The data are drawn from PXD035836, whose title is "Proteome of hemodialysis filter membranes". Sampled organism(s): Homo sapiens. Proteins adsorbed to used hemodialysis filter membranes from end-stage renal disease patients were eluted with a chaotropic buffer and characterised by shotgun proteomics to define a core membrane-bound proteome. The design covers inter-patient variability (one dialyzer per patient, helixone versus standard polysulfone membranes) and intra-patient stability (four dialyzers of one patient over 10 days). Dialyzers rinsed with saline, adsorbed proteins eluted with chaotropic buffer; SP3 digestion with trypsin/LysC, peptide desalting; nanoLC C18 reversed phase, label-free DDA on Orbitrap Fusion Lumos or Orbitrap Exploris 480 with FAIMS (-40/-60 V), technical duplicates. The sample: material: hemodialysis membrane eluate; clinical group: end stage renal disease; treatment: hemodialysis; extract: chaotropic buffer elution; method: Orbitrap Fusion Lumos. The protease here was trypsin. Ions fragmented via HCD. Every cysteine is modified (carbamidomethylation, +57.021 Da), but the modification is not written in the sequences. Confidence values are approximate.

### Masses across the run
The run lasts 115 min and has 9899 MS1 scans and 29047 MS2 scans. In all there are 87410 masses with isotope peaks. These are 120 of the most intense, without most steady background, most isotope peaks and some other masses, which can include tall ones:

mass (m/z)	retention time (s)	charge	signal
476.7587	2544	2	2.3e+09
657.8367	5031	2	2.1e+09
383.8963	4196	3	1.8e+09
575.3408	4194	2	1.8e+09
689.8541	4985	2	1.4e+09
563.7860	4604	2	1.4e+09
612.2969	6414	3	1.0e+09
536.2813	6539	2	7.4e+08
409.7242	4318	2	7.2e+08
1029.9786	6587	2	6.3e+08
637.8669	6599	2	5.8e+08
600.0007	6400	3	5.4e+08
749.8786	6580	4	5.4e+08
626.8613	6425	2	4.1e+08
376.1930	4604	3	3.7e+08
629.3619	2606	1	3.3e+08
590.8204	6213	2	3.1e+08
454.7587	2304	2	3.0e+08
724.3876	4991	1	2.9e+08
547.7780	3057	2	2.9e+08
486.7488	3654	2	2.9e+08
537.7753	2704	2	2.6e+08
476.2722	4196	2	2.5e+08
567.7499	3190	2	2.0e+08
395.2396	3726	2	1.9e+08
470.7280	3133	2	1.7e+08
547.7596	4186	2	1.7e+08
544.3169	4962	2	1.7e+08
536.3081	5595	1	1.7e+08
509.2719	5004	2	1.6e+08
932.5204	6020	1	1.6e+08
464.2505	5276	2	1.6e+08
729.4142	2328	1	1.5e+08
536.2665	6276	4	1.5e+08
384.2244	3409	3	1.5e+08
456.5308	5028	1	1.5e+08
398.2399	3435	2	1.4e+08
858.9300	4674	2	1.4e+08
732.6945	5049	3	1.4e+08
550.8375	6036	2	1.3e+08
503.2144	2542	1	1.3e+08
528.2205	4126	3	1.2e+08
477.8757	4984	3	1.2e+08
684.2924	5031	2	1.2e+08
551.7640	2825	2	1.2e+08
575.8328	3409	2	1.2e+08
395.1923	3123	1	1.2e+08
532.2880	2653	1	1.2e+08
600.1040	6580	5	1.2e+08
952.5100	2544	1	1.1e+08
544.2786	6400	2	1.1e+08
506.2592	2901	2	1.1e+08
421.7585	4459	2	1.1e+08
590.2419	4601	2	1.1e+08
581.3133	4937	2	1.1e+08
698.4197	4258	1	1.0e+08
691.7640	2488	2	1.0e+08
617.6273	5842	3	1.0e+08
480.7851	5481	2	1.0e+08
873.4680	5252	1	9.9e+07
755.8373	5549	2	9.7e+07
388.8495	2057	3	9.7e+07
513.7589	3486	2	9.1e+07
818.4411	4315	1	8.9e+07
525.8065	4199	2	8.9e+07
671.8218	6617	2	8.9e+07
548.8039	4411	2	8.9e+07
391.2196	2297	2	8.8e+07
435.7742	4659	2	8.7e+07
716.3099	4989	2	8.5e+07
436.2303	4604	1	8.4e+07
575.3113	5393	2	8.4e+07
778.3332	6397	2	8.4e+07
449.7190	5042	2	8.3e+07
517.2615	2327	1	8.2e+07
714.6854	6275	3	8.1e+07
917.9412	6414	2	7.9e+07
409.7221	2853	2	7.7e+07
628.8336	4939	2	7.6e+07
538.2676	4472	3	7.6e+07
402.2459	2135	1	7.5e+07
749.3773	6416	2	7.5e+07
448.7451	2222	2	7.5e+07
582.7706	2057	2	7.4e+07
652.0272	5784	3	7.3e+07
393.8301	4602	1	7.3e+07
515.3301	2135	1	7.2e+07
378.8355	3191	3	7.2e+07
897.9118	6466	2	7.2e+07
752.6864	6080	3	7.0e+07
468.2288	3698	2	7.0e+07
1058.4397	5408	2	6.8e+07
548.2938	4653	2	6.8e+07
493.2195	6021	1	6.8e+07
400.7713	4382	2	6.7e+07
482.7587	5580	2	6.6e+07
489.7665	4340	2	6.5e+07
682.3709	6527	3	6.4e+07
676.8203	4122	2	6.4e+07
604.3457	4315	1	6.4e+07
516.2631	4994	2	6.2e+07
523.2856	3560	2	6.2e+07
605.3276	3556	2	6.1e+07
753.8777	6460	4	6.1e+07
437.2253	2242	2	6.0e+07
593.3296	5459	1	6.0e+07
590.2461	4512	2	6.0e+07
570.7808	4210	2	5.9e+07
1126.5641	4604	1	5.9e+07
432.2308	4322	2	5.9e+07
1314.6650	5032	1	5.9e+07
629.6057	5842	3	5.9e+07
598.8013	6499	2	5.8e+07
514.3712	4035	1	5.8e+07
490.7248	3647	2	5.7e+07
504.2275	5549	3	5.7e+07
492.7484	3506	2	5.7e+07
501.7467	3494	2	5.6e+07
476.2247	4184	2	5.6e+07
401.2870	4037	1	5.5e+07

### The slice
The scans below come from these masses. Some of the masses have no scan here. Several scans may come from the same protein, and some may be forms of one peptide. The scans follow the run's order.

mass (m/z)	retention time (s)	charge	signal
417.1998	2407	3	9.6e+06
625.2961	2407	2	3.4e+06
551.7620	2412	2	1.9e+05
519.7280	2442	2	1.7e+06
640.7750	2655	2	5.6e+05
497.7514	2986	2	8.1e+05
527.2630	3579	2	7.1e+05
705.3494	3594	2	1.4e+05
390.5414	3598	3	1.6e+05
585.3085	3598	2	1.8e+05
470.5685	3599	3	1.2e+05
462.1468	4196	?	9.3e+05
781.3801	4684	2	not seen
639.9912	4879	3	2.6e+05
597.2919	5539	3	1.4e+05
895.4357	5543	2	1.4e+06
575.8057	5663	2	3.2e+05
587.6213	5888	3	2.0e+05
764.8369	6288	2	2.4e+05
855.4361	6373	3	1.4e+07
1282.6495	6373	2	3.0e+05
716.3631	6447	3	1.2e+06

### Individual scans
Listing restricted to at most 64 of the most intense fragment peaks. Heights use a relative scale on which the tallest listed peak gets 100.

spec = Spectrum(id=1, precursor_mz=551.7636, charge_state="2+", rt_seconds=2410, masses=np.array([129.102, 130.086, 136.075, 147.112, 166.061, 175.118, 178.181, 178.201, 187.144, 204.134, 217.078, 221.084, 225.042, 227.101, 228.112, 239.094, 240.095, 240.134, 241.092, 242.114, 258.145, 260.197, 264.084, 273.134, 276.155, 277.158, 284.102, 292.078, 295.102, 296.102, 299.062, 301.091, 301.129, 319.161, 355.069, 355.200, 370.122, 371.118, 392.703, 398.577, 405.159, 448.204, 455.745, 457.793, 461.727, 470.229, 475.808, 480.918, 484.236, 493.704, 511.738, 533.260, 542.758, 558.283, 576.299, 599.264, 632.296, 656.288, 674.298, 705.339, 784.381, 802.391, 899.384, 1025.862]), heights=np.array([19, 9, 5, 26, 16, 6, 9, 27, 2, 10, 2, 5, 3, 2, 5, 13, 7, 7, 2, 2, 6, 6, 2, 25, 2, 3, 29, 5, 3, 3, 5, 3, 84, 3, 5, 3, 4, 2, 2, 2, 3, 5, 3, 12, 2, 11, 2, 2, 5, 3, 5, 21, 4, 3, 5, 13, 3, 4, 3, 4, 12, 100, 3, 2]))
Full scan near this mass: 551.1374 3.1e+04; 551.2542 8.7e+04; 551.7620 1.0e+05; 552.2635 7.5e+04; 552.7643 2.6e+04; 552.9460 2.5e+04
Peak assignments: y1 +K at 147.11; y2 +G at 204.13; y3 +D at 319.16; y4 +E at 448.20; y5 +K at 576.30; y6 +E at 705.34; y7 +P at 802.39; y8²⁺ +H at 470.23; b2 +YH at 301.13; b7 at 899.38; y1-H2O at 129.10; y1-NH3 at 130.09; y5-H2O at 558.28; y7-H2O at 784.38; a2 at 273.13; precursor-H2O²⁺ at 542.76; PE internal at 227.10; EK-H2O internal at 240.13; EK internal at 258.15; PEK internal at 355.20; PEKE internal at 484.24; PEKED internal at 599.26; PEKEDG internal at 656.29; imm(Y) at 136.08
Potential peptides: {"YHPEKEDGK": "99%"}

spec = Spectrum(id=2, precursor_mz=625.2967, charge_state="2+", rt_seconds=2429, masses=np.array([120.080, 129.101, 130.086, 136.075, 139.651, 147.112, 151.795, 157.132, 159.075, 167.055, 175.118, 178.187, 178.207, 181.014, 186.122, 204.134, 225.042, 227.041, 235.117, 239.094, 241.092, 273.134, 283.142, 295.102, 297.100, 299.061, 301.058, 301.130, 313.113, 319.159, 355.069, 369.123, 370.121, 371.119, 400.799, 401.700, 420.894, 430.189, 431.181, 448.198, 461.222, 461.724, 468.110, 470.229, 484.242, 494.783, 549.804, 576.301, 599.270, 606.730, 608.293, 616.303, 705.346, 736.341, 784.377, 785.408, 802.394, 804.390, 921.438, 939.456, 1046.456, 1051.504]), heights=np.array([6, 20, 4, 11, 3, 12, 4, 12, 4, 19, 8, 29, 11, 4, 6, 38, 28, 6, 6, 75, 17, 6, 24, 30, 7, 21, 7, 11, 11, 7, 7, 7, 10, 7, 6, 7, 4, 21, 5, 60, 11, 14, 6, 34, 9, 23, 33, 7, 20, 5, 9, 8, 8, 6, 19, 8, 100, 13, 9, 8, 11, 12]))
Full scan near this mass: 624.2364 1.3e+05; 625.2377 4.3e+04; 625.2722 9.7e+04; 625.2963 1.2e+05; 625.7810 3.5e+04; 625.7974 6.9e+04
Compared with scan 1, this peptide measures about 147.07 Da heavier. Shared peaks include scan 1's y1, y2, y3, y5, y6 and y8²⁺. Moved by the same mass: that scan's b2 to 448.20 (b3 here), b7 to 1046.46 (b8 here).
Peak assignments: y1 +K at 147.11; y2 +G at 204.13; y3 +D at 319.16; y5 +KE at 576.30; y6 +E at 705.35; y8 +HP at 939.46; y8²⁺ at 470.23; b3 +FYH at 448.20; b6 +PEK at 802.39; b6²⁺ at 401.70; b8 +ED at 1046.46; y1-H2O at 129.10; y1-NH3 at 130.09; y2-H2O at 186.12; y4-NH3 at 431.18; y8-H2O at 921.44; y8-H2O²⁺ at 461.22; y8-NH3²⁺ at 461.72; b3-H2O at 430.19; b6-H2O at 784.38; a2 at 283.14; precursor-H2O²⁺ at 616.30; HP internal at 235.12; YH-CO internal at 273.13; YH internal at 301.13; PEKE internal at 484.24; PEKED internal at 599.27; imm(F) at 120.08; imm(Y) at 136.08
Potential peptides: {"FYHPEKEDGK": "99%"}

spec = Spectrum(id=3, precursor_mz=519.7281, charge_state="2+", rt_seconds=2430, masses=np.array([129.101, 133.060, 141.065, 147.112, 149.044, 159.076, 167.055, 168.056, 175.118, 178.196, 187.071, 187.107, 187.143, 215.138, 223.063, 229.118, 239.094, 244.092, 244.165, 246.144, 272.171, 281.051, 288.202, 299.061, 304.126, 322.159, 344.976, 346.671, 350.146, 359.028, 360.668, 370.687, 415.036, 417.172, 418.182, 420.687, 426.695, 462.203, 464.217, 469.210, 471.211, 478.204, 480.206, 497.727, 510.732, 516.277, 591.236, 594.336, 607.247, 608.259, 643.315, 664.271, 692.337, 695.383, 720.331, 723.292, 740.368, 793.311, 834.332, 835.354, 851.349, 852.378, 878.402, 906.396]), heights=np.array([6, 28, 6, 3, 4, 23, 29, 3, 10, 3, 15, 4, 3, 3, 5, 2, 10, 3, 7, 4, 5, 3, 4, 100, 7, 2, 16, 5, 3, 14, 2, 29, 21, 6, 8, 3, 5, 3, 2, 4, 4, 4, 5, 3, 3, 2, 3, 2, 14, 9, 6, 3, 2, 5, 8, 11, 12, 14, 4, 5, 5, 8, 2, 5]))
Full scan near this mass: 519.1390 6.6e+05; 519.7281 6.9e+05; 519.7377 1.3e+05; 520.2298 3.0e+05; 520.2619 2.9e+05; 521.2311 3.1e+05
Peak assignments: y1 +N at 133.06; y2 +L at 246.14; y7 at 852.38; y7²⁺ at 426.70; b2 +DA at 187.07; b6 at 664.27; b7 +E at 793.31; b8 +L at 906.40; y2-NH3 at 229.12; y7-NH3 at 835.35; y7-NH3²⁺ at 418.18; a2 at 159.08; a8 at 878.40; PDH internal at 350.15; PDHQ internal at 478.20; PDHQE internal at 607.25; PDHQEL internal at 720.33
Potential peptides: {"DAPDHQELN": "95%"}

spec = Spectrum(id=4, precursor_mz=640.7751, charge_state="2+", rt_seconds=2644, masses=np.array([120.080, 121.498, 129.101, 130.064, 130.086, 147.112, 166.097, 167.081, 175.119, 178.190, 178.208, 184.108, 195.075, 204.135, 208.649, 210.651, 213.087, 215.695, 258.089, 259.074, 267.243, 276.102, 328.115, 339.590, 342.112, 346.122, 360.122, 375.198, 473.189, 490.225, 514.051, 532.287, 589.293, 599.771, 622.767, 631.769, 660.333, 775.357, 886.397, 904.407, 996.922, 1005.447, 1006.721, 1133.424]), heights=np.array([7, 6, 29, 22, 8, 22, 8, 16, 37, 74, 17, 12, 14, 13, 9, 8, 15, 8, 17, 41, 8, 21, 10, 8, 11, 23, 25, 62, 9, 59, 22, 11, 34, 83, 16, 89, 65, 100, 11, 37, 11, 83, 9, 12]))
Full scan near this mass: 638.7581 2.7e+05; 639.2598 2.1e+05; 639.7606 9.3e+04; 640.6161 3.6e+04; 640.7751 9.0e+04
Peak assignments: y1 +R at 175.12; y3 +AE at 375.20; y4 +D at 490.23; y5 +V at 589.29; y6 +A at 660.33; y7 +D at 775.36; y8 +E at 904.41; y9 +T at 1005.45; b2 +QM(+15.99) at 276.10; y8-H2O at 886.40; b2-H2O at 258.09; b2-NH3 at 259.07; b3-NH3 at 360.12; precursor-H2O²⁺ at 631.77; TED-H2O internal at 328.12; TED internal at 346.12
Potential peptides: {"QM(+15.99)TEDAVDAER": "99%"}

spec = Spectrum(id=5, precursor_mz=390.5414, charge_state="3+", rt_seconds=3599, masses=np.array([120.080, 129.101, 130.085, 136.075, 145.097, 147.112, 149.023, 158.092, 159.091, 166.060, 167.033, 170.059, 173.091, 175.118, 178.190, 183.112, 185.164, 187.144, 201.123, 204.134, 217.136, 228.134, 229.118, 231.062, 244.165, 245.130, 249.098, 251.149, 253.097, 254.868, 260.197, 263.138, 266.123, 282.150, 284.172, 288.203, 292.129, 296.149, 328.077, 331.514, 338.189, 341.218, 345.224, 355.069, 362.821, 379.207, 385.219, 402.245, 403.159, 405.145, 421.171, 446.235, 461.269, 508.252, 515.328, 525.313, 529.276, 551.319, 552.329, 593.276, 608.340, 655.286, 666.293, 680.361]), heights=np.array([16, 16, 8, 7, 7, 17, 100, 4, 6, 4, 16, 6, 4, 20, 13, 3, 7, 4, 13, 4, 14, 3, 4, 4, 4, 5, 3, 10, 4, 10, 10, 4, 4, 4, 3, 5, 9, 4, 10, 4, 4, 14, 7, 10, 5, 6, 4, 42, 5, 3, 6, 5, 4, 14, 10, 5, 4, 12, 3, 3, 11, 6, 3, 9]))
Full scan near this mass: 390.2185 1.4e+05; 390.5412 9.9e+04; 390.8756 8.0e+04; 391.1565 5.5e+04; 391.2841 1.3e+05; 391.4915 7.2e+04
Peak assignments: y1 +R at 175.12; y2 +L at 288.20; y3 +G at 345.22; y4 +G at 402.25; y5 +I at 515.33; b2 +IH at 251.15; b3 +Q at 379.21; b4 +E at 508.25; b5 +M(+15.99) at 655.29; y1-NH3 at 158.09; y4-NH3 at 385.22; IGG internal at 228.13; IGGL internal at 341.22; QEM(+15.99) internal at 405.15
Potential peptides: {"IHQEM(+15.99)IGGLR": "99%"}

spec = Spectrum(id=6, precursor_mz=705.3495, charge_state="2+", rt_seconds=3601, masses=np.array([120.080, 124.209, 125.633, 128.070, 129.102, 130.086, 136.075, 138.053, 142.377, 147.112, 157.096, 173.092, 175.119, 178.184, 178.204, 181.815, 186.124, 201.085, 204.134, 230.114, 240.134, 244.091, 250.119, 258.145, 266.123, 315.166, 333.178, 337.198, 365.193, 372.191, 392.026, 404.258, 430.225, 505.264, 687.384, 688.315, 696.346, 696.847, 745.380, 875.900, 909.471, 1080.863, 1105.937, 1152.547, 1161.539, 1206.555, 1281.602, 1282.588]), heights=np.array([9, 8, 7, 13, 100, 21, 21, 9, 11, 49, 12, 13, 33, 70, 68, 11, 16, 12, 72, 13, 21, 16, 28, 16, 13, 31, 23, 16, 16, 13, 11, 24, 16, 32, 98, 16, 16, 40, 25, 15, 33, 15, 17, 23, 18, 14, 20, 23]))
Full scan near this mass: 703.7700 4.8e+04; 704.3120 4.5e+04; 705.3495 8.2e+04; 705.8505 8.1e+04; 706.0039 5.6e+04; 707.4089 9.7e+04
Peak assignments: y1 +K at 147.11; y2 +G at 204.13; y3 +E at 333.18; y5 +TA at 505.26; y9 at 909.47; y11 +NE at 1152.55; y12 +E at 1281.60; b2 +KE at 258.15; b3 +N at 372.19; b11 at 1206.56; y1-H2O at 129.10; y1-NH3 at 130.09; y2-H2O at 186.12; y3-H2O at 315.17; b2-H2O at 240.13; precursor-H2O²⁺ at 696.35; precursor-NH3²⁺ at 696.85; imm(F) at 120.08
Potential peptides: {"KENEGFTVTAEGK": "99%"}

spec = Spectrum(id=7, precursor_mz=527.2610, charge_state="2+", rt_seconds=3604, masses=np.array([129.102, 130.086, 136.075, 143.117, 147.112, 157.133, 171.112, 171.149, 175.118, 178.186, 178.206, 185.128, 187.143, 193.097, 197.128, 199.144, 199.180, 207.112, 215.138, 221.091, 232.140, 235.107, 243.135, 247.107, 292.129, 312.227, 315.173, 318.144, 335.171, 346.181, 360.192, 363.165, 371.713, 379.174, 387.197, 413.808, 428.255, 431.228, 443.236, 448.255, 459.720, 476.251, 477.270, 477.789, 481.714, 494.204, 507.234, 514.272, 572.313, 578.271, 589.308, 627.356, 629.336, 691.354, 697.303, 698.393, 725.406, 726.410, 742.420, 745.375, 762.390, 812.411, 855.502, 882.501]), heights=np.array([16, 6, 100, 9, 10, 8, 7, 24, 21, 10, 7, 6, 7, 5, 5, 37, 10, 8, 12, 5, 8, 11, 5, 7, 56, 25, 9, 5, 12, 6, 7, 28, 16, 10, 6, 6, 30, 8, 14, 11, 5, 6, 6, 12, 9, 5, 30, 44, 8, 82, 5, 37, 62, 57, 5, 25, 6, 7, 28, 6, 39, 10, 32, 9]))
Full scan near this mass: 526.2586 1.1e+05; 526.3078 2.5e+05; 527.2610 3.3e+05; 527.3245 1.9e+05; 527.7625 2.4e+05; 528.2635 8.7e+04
Peak assignments: y1 +R at 175.12; y2 +G at 232.14; y3 +M(+15.99) at 379.17; y4 +Q at 507.23; y5 +A at 578.27; y6 +L at 691.35; y6²⁺ at 346.18; y7 +A at 762.39; b3 +AGY at 292.13; b4 +A at 363.17; b5 +L at 476.25; y4-CH4SO at 443.24; y5-CH4SO at 514.27; y6-CH4SO at 627.36; y7-CH4SO at 698.39; a4 at 335.17; a5 at 448.26; imm(Y) at 136.08
Potential peptides: {"AGYALAQM(+15.99)GR": "99%"}

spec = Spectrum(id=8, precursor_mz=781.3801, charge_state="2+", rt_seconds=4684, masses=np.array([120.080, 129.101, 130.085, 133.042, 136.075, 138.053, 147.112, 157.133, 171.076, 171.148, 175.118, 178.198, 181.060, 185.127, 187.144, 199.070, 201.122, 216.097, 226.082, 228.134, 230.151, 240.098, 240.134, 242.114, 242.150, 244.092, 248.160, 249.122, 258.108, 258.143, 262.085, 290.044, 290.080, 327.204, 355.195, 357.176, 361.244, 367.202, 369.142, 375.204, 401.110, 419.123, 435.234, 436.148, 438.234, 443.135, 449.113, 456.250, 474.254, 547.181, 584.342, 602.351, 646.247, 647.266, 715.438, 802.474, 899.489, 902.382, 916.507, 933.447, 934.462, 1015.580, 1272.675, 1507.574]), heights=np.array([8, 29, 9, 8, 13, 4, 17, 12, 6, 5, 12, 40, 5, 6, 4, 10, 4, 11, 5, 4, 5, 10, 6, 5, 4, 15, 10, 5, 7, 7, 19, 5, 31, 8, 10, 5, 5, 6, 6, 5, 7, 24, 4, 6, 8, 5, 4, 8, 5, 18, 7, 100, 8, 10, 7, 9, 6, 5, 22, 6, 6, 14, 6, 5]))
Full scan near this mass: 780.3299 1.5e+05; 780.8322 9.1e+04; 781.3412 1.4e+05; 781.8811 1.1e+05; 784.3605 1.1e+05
Peak assignments: y1 +K at 147.11; y2 +T at 248.16; y3 +I at 361.24; y6 +PGS at 602.35; y7 +L at 715.44; y8 +S at 802.47; y9 +N at 916.51; y10 +V at 1015.58; y12 +EQ at 1272.68; b2 +CE at 290.08; b3 +E at 419.12; b4 +Q at 547.18; b5 +V at 646.25; y1-H2O at 129.10; y1-NH3 at 130.09; y2-H2O at 230.15; y6-H2O at 584.34; y9-NH3 at 899.49; b3-H2O at 401.11; a1 at 133.04; a2 at 262.09; SL internal at 201.12; QV internal at 228.13; EQ-H2O internal at 240.10; GSI-H2O internal at 240.13; PGS internal at 242.11; EQ internal at 258.11; GSI internal at 258.14; SLPG internal at 355.20; EQV internal at 357.18
Potential peptides: {"CEEQVNSLPGSITK": "99%"}

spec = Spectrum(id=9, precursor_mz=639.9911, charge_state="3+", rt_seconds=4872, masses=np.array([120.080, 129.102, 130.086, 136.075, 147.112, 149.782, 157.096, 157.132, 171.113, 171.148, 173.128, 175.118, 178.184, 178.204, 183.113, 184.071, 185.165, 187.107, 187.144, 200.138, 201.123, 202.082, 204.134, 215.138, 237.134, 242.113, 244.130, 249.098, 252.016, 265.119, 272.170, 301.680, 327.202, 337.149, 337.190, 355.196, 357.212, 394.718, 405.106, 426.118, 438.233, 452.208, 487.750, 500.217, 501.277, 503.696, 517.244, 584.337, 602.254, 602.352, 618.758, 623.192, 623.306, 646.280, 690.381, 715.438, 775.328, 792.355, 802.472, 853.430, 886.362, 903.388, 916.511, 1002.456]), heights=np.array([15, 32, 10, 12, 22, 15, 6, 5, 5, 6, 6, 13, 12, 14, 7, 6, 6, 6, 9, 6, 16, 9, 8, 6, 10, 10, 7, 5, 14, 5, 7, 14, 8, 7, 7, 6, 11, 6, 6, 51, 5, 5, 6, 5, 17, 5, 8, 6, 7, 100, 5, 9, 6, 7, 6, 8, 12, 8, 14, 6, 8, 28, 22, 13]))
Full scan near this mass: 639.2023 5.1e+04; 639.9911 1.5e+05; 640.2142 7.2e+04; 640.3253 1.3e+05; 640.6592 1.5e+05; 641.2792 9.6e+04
Compared with scan 8, the neutral mass is about 356.21 Da heavier. Recurring here: scan 8's y1, y6, y7, y8 and y9. Shifted by that mass: that scan's b2 to 646.28 (b5 here), b3 to 775.33 (b6 here), b4 to 903.39 (b7 here), b5 to 1002.46 (b8 here).
Peak assignments: y1 +K at 147.11; y6 at 602.35; y6²⁺ at 301.68; y7 +L at 715.44; y8 +S at 802.47; y9 +N at 916.51; b2 +KD at 244.13; b3 +I at 357.21; b4 +C at 517.24; b5 +E at 646.28; b6 +E at 775.33; b7 +Q at 903.39; b8 +V at 1002.46; y1-H2O at 129.10; y1-NH3 at 130.09; y6-H2O at 584.34; b4-NH3 at 500.22; b7-NH3 at 886.36; PGS internal at 242.11; SLPG internal at 355.20
Potential peptides: {"KDICEEQVNSLPGSITK": "99%"}

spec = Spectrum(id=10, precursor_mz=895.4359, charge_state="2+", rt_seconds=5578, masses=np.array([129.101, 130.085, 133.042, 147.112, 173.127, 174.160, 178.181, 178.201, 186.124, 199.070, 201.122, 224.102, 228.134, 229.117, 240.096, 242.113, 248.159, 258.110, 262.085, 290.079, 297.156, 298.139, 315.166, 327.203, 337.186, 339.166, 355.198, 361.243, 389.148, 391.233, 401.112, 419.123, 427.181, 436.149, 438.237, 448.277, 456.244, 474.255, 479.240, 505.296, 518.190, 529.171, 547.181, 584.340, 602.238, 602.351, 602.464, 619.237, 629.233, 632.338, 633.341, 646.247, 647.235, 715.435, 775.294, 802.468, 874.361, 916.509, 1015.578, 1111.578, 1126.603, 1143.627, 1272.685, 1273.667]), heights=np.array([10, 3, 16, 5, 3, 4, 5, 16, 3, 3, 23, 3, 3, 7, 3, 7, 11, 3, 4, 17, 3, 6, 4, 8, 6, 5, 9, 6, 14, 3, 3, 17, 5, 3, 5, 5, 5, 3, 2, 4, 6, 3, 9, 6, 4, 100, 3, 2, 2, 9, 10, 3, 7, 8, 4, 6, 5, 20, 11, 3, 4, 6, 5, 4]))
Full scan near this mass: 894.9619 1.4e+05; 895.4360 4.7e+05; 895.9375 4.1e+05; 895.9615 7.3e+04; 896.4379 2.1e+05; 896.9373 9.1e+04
Compared with scan 9, this peptide measures about 128.09 Da lighter. Shared peaks include that scan's y1, y6, y7, y8 and y9. Moved by the same mass: scan 9's b3 to 229.12 (b2 here), b4 to 389.15 (b3 here), b5 to 518.19 (b4 here), b6 to 647.24 (b5 here), b7 to 775.29 (b6 here).
Peak assignments: y1 +K at 147.11; y2 +T at 248.16; y3 +I at 361.24; y4 +S at 448.28; y5 +G at 505.30; y6 +P at 602.35; y7 +L at 715.44; y8 +S at 802.47; y9 +N at 916.51; y10 +V at 1015.58; y11 +Q at 1143.63; y12 +E at 1272.69; b2 +DI at 229.12; b3 +C at 389.15; b4 +E at 518.19; b5 +E at 647.24; b6 +Q at 775.29; b7 +V at 874.36; y1-H2O at 129.10; y1-NH3 at 130.09; y6-H2O at 584.34; y11-NH3 at 1126.60; a2 at 201.12; a5 at 619.24; PGS-H2O internal at 224.10; QV internal at 228.13; EQ-H2O internal at 240.10; PGS internal at 242.11; EQ internal at 258.11; CE-CO internal at 262.09; CE internal at 290.08; NSL-H2O internal at 297.16; NSL internal at 315.17; SLPG internal at 355.20; CEE-H2O internal at 401.11; CEE internal at 419.12; PGSIT internal at 456.24; CEEQ internal at 547.18; imm(C(cam)) at 133.04
Potential peptides: {"DICEEQVNSLPGSITK": "99%"}

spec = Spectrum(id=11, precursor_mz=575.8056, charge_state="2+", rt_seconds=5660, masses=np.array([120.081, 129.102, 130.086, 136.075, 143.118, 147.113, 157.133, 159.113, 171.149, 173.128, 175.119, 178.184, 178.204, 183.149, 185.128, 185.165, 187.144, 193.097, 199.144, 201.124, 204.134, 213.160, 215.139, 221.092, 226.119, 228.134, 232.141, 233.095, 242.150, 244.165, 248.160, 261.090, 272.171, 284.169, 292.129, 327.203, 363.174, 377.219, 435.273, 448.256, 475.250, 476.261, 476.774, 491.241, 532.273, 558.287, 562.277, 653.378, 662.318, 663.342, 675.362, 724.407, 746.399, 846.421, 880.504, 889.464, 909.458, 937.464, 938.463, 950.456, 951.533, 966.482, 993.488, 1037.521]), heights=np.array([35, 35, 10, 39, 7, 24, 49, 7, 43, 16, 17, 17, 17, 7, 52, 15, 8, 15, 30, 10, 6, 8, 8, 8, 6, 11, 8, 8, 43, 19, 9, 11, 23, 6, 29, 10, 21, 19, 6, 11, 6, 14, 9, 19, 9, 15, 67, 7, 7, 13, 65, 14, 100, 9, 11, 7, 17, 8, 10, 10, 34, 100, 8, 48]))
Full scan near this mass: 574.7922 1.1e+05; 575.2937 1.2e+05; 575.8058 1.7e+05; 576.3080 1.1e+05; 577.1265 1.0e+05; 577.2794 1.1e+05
Relative to scan 7, this peptide measures about 97.09 Da heavier. The peaks in common include scan 7's y1 and y2. Shifted by that mass: scan 7's y5 to 675.36 (y6 here).
Peak assignments: y1 +R at 175.12; y2 +G at 232.14; y4 +QM at 491.24; y5 +A at 562.28; y6 +L at 675.36; y7 +A at 746.40; y8 +Y at 909.46; y9 +G at 966.48; y10 +A at 1037.52; b2 +IA at 185.13; b3 +G at 242.15; a2 at 157.13; GY-CO internal at 193.10; GY internal at 221.09; AGY internal at 292.13; imm(Y) at 136.08
Potential peptides: {"IAGYALAQMGR": "99%"}

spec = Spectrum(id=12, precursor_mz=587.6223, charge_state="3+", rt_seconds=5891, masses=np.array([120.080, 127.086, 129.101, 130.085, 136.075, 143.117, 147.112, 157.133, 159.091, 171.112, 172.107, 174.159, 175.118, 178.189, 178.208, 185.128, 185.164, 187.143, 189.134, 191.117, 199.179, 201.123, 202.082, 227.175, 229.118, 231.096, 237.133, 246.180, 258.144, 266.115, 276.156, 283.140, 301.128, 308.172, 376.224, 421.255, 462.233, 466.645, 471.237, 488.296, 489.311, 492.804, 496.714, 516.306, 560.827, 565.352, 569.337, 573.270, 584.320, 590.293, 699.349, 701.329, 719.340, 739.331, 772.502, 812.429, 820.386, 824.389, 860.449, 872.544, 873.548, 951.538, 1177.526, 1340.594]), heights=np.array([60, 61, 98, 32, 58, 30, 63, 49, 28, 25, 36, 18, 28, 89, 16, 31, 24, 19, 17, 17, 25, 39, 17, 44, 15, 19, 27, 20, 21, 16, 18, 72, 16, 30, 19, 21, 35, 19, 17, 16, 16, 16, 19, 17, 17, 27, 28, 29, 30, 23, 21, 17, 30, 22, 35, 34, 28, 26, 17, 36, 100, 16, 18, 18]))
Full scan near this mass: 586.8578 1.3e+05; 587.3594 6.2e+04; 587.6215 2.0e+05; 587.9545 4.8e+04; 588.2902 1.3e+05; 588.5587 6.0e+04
Peak assignments: y1 +K at 147.11; y2 +E at 276.16; y3 +W at 462.23; y4 +Q at 590.29; y5 +E at 719.34; y6 +T at 820.39; y9 +LDE at 1177.53; y10 +Y at 1340.59; y11²⁺ +H at 739.33; y13²⁺ +AV at 824.39; b2 +IA at 185.13; b4 +VH at 421.26; b5 +Y at 584.32; b7 +LD at 812.43; b8²⁺ +E at 471.24; y1-H2O at 129.10; y1-NH3 at 130.09; y2-H2O at 258.14; y4-NH3 at 573.27; y5-H2O at 701.33; a2 at 157.13; AVH internal at 308.17; imm(Y) at 136.08; imm(W) at 159.09
Potential peptides: {"IAVHYLDETEQWEK": "99%"}

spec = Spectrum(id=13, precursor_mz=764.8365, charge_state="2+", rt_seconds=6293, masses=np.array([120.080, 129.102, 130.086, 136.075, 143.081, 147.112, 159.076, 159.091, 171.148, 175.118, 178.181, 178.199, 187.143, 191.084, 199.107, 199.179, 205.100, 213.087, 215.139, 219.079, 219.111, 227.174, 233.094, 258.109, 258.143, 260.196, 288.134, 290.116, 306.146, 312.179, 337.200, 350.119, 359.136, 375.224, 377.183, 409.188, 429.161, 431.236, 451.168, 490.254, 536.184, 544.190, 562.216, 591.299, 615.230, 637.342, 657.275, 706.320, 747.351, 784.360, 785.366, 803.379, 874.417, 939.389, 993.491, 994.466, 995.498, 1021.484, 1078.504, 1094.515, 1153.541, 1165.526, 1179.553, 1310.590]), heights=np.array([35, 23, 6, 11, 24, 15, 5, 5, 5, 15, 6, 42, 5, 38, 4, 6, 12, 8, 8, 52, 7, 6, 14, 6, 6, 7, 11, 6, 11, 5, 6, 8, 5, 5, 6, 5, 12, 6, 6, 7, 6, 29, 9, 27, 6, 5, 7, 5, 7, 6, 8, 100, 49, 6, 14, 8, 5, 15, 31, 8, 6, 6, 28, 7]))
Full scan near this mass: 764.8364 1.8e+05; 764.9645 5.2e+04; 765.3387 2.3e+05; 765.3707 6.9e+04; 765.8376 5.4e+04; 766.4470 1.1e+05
Peak assignments: y1 +K at 147.11; y2 +L at 260.20; y3 +D at 375.22; y4 +D at 490.25; y5 +T at 591.30; y6 +D at 706.32; y7 +P at 803.38; y8 +A at 874.42; y9 +F at 1021.48; y10 +G at 1078.50; y11 +T at 1179.55; y12 +M at 1310.59; b2 +SM at 219.08; b3 +M at 350.12; b4 +T at 451.17; y1-H2O at 129.10; y1-NH3 at 130.09; y7-H2O at 785.37; a2 at 191.08; TG internal at 159.08; MT-CO internal at 205.10; PD internal at 213.09; FA internal at 219.11; MT internal at 233.09; TGF-H2O internal at 288.13; MTG internal at 290.12; TGF internal at 306.15; TGFA internal at 377.18; PDTD internal at 429.16; PDTDD internal at 544.19; PDTDDL internal at 657.28; imm(F) at 120.08
Potential peptides: {"SMMTGFAPDTDDLK": "99%"}

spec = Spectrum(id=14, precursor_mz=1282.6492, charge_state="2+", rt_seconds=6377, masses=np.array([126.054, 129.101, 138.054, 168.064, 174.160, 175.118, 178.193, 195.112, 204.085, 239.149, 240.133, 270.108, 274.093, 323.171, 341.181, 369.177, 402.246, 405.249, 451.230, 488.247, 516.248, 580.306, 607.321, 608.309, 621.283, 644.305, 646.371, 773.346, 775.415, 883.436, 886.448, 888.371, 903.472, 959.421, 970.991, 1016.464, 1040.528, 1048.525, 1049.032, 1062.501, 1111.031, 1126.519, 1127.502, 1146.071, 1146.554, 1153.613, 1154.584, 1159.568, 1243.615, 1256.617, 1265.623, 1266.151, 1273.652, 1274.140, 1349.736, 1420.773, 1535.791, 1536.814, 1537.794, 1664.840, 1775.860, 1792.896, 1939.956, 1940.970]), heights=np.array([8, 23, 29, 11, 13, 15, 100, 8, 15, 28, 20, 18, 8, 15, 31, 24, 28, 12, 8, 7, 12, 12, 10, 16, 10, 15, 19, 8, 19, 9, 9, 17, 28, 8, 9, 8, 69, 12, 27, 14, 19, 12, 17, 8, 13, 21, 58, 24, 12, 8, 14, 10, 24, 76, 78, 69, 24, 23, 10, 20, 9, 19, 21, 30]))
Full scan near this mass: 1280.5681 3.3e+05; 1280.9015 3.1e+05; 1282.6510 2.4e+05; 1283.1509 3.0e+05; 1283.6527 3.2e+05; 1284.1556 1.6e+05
Peak assignments: y1 +R at 175.12; y4 +GGL at 402.25; y6 +MI at 646.37; y7 +E at 775.42; y8 +Q at 903.47; y9 +H at 1040.53; y10 +I at 1153.61; y12 +PV at 1349.74; y13 +A at 1420.77; y14 +D at 1535.79; y15 +E at 1664.84; y16 +Q at 1792.90; y17 +F at 1939.96; y19²⁺ +GV at 1048.53; y21²⁺ +PD at 1154.58; y8-NH3 at 886.45; y16-NH3 at 1775.86; y21-NH3²⁺ at 1146.07; b2-H2O at 239.15; b2-NH3 at 240.13; b4-H2O at 451.23; b6-H2O at 607.32; b6-NH3 at 608.31; b8-NH3 at 883.44; b10-H2O at 1126.52; b10-NH3 at 1127.50; precursor-H2O²⁺ at 1273.65; precursor-NH3²⁺ at 1274.14; PDG internal at 270.11; KPD internal at 341.18; PDGV internal at 369.18; PDGVF internal at 516.25; PDGVFQ internal at 644.31; y19²⁺ iso1 at 1049.03; y17 iso1 at 1940.97
Potential peptides: {"QKPDGVFQEDAPVIHQEMIGGLR": "99%"}

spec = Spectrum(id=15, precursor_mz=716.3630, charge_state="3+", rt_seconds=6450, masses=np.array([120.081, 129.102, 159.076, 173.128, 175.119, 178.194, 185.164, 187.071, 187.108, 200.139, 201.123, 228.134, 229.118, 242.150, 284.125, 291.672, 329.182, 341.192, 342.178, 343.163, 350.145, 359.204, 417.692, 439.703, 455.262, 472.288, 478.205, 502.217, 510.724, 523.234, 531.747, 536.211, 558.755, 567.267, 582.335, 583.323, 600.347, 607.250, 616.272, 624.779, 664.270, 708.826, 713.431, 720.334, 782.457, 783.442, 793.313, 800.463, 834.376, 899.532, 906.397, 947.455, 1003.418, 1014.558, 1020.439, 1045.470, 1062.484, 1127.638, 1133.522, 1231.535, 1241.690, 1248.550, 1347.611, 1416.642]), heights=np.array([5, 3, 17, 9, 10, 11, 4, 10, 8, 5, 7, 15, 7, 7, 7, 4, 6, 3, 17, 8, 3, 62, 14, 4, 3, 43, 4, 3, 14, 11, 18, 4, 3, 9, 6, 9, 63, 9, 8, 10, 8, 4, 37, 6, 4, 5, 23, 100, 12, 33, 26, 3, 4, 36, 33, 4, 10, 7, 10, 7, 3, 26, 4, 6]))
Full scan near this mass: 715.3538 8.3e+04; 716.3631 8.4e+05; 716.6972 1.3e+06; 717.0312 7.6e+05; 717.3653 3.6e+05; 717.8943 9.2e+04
Relative to scan 3, this peptide measures about 1108.63 Da heavier. Recurring here: that scan's b2, b6, b7 and b8. Moved by the same mass: that scan's y1 to 1241.69 (y11 here).
Peak assignments: y1 +R at 175.12; y3 +PS at 359.20; y4 +L at 472.29; y5 +Q at 600.35; y6 +L at 713.43; y7 +S at 800.46; y8 +V at 899.53; y9 +D at 1014.56; y10 +L at 1127.64; y11 +N at 1241.69; b2 +DA at 187.07; b3 +P at 284.13; b5 +DH at 536.21; b6 +Q at 664.27; b7 +E at 793.31; b8 +L at 906.40; b9 +N at 1020.44; b9²⁺ at 510.72; b10 +L at 1133.52; b10²⁺ at 567.27; b11 +D at 1248.55; b11²⁺ at 624.78; b12 +V at 1347.61; y3-H2O at 341.19; y3-NH3 at 342.18; y4-NH3 at 455.26; y4-NH3²⁺ at 228.13; y5-H2O at 582.34; y5-NH3 at 583.32; y5-H2O²⁺ at 291.67; y7-H2O at 782.46; y7-NH3 at 783.44; b9-NH3 at 1003.42; b10-NH3²⁺ at 558.76; b11-NH3 at 1231.54; b11-NH3²⁺ at 616.27; b13-H2O at 1416.64; b13-H2O²⁺ at 708.83; a2 at 159.08; SL-CO internal at 173.13; VS internal at 187.11; SL internal at 201.12; LD internal at 229.12; LQ internal at 242.15; SLQ internal at 329.18; NLD internal at 343.16; PDH internal at 350.15; PDHQ internal at 478.21; PDHQE internal at 607.25; PDHQEL internal at 720.33
Potential peptides: {"DAPDHQELNLDVSLQLPSR": "99%"}

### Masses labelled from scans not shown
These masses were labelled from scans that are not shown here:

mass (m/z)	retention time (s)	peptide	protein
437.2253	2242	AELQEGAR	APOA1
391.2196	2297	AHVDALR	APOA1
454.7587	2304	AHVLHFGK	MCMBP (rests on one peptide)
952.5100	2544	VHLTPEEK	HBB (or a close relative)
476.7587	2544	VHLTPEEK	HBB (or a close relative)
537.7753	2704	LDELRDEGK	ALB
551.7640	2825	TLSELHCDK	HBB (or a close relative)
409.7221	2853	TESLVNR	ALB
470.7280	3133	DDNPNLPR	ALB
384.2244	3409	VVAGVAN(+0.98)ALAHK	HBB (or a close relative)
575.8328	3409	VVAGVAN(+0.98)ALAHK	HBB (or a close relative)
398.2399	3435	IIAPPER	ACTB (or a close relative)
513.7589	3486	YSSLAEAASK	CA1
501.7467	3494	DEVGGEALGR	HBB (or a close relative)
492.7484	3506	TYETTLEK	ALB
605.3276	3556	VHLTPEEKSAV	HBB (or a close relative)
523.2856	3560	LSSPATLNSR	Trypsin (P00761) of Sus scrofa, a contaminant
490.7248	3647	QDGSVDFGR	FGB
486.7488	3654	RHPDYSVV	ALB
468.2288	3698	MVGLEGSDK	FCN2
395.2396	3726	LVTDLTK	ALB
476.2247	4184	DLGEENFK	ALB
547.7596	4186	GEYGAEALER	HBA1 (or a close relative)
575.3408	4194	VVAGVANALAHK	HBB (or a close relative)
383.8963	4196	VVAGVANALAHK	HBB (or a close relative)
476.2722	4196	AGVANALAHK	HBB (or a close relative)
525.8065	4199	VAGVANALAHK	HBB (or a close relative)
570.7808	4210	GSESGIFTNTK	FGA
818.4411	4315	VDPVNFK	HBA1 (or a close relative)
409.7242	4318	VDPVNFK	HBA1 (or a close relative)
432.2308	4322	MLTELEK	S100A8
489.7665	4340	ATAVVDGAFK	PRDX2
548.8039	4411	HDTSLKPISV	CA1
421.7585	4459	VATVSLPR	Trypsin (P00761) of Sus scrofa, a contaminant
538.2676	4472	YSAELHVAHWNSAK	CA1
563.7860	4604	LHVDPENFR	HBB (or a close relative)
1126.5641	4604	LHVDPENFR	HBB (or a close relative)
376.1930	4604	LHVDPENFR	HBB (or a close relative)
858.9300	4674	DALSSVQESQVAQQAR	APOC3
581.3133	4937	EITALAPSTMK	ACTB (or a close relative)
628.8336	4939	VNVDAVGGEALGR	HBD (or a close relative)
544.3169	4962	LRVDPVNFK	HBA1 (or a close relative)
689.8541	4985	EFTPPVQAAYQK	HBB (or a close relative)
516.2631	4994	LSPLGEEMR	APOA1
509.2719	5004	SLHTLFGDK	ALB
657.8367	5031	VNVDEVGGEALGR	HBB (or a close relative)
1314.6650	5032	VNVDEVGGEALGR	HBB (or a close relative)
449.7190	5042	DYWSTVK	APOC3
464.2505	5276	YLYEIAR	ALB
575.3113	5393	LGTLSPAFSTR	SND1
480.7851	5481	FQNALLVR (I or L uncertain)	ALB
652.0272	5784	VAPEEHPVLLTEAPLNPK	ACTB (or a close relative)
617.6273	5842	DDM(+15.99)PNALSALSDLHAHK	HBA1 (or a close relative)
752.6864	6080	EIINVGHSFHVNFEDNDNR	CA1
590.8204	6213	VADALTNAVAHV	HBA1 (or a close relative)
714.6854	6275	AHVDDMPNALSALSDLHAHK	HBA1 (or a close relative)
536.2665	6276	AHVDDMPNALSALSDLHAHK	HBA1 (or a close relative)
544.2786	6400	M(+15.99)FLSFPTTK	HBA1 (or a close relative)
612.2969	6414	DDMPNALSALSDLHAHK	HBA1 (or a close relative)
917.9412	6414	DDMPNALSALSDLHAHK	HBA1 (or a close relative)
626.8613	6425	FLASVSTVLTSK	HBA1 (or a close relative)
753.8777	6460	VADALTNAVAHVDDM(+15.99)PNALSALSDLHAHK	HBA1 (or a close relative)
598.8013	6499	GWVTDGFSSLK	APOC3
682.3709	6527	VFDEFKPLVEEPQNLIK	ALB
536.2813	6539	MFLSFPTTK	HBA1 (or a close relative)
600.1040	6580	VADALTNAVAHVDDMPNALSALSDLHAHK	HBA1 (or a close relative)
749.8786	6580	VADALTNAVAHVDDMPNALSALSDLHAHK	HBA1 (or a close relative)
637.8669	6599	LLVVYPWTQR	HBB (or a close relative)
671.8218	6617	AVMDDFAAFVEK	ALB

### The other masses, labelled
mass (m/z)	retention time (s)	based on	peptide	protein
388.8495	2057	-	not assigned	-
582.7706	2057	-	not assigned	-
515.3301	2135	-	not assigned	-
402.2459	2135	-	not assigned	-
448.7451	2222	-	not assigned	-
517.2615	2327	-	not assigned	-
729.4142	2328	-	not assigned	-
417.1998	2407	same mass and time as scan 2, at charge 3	FYHPEKEDGK	C3
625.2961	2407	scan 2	FYHPEKEDGK	C3
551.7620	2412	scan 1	YHPEKEDGK	C3
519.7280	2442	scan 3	DAPDHQELN	C3
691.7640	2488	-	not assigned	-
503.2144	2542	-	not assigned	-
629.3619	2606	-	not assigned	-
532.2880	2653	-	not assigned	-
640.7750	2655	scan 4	QM(+15.99)TEDAVDAER	C3
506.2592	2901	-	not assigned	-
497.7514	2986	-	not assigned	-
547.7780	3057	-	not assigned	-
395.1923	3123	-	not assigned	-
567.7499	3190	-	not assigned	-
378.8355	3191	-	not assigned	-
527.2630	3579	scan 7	AGYALAQM(+15.99)GR	C3
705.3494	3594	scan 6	KENEGFTVTAEGK	C3
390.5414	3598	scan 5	IHQEM(+15.99)IGGLR	C3
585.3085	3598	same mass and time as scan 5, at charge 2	IHQEM(+15.99)IGGLR	C3
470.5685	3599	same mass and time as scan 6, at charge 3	KENEGFTVTAEGK	C3
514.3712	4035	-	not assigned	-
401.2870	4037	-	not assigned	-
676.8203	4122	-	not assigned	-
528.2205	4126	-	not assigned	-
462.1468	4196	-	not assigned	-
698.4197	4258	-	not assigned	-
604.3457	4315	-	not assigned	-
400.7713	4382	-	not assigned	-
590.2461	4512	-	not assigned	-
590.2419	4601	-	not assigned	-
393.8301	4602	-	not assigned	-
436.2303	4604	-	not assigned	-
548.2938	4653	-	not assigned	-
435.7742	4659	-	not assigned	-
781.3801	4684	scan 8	CEEQVNSLPGSITK	C3
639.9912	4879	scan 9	KDICEEQVNSLPGSITK	C3
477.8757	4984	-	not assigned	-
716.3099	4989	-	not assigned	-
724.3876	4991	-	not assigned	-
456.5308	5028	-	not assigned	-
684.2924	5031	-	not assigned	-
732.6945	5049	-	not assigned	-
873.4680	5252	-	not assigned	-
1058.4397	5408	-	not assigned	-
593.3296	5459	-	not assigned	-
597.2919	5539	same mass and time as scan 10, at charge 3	DICEEQVNSLPGSITK	C3
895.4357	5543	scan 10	DICEEQVNSLPGSITK	C3
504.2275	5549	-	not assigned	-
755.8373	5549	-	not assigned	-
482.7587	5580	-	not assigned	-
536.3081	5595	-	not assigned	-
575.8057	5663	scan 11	IAGYALAQMGR	C3
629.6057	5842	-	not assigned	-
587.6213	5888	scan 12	IAVHYLDETEQWEK	C3
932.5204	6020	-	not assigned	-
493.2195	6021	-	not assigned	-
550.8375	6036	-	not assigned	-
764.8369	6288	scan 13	SMMTGFAPDTDDLK	C3
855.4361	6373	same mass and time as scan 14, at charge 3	QKPDGVFQEDAPVIHQEMIGGLR	C3
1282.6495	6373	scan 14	QKPDGVFQEDAPVIHQEMIGGLR	C3
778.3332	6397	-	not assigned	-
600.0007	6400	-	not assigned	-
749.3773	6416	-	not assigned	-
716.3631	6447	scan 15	DAPDHQELNLDVSLQLPSR	C3
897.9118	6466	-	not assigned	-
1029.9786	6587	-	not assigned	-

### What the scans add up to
- Scans 1, 2, 3, 4, 5, 6, 7, 8, 9, 10, 11, 12, 13, 14 and 15: 15 peptides of Complement C3 (C3, P01024). These scans cover residues 989-999, 1023-1036, 1112-1134, 1155-1171, 1191-1201, 1285-1303, 1325-1337, 1406-1419 and 1492-1501 of its 1663 residues.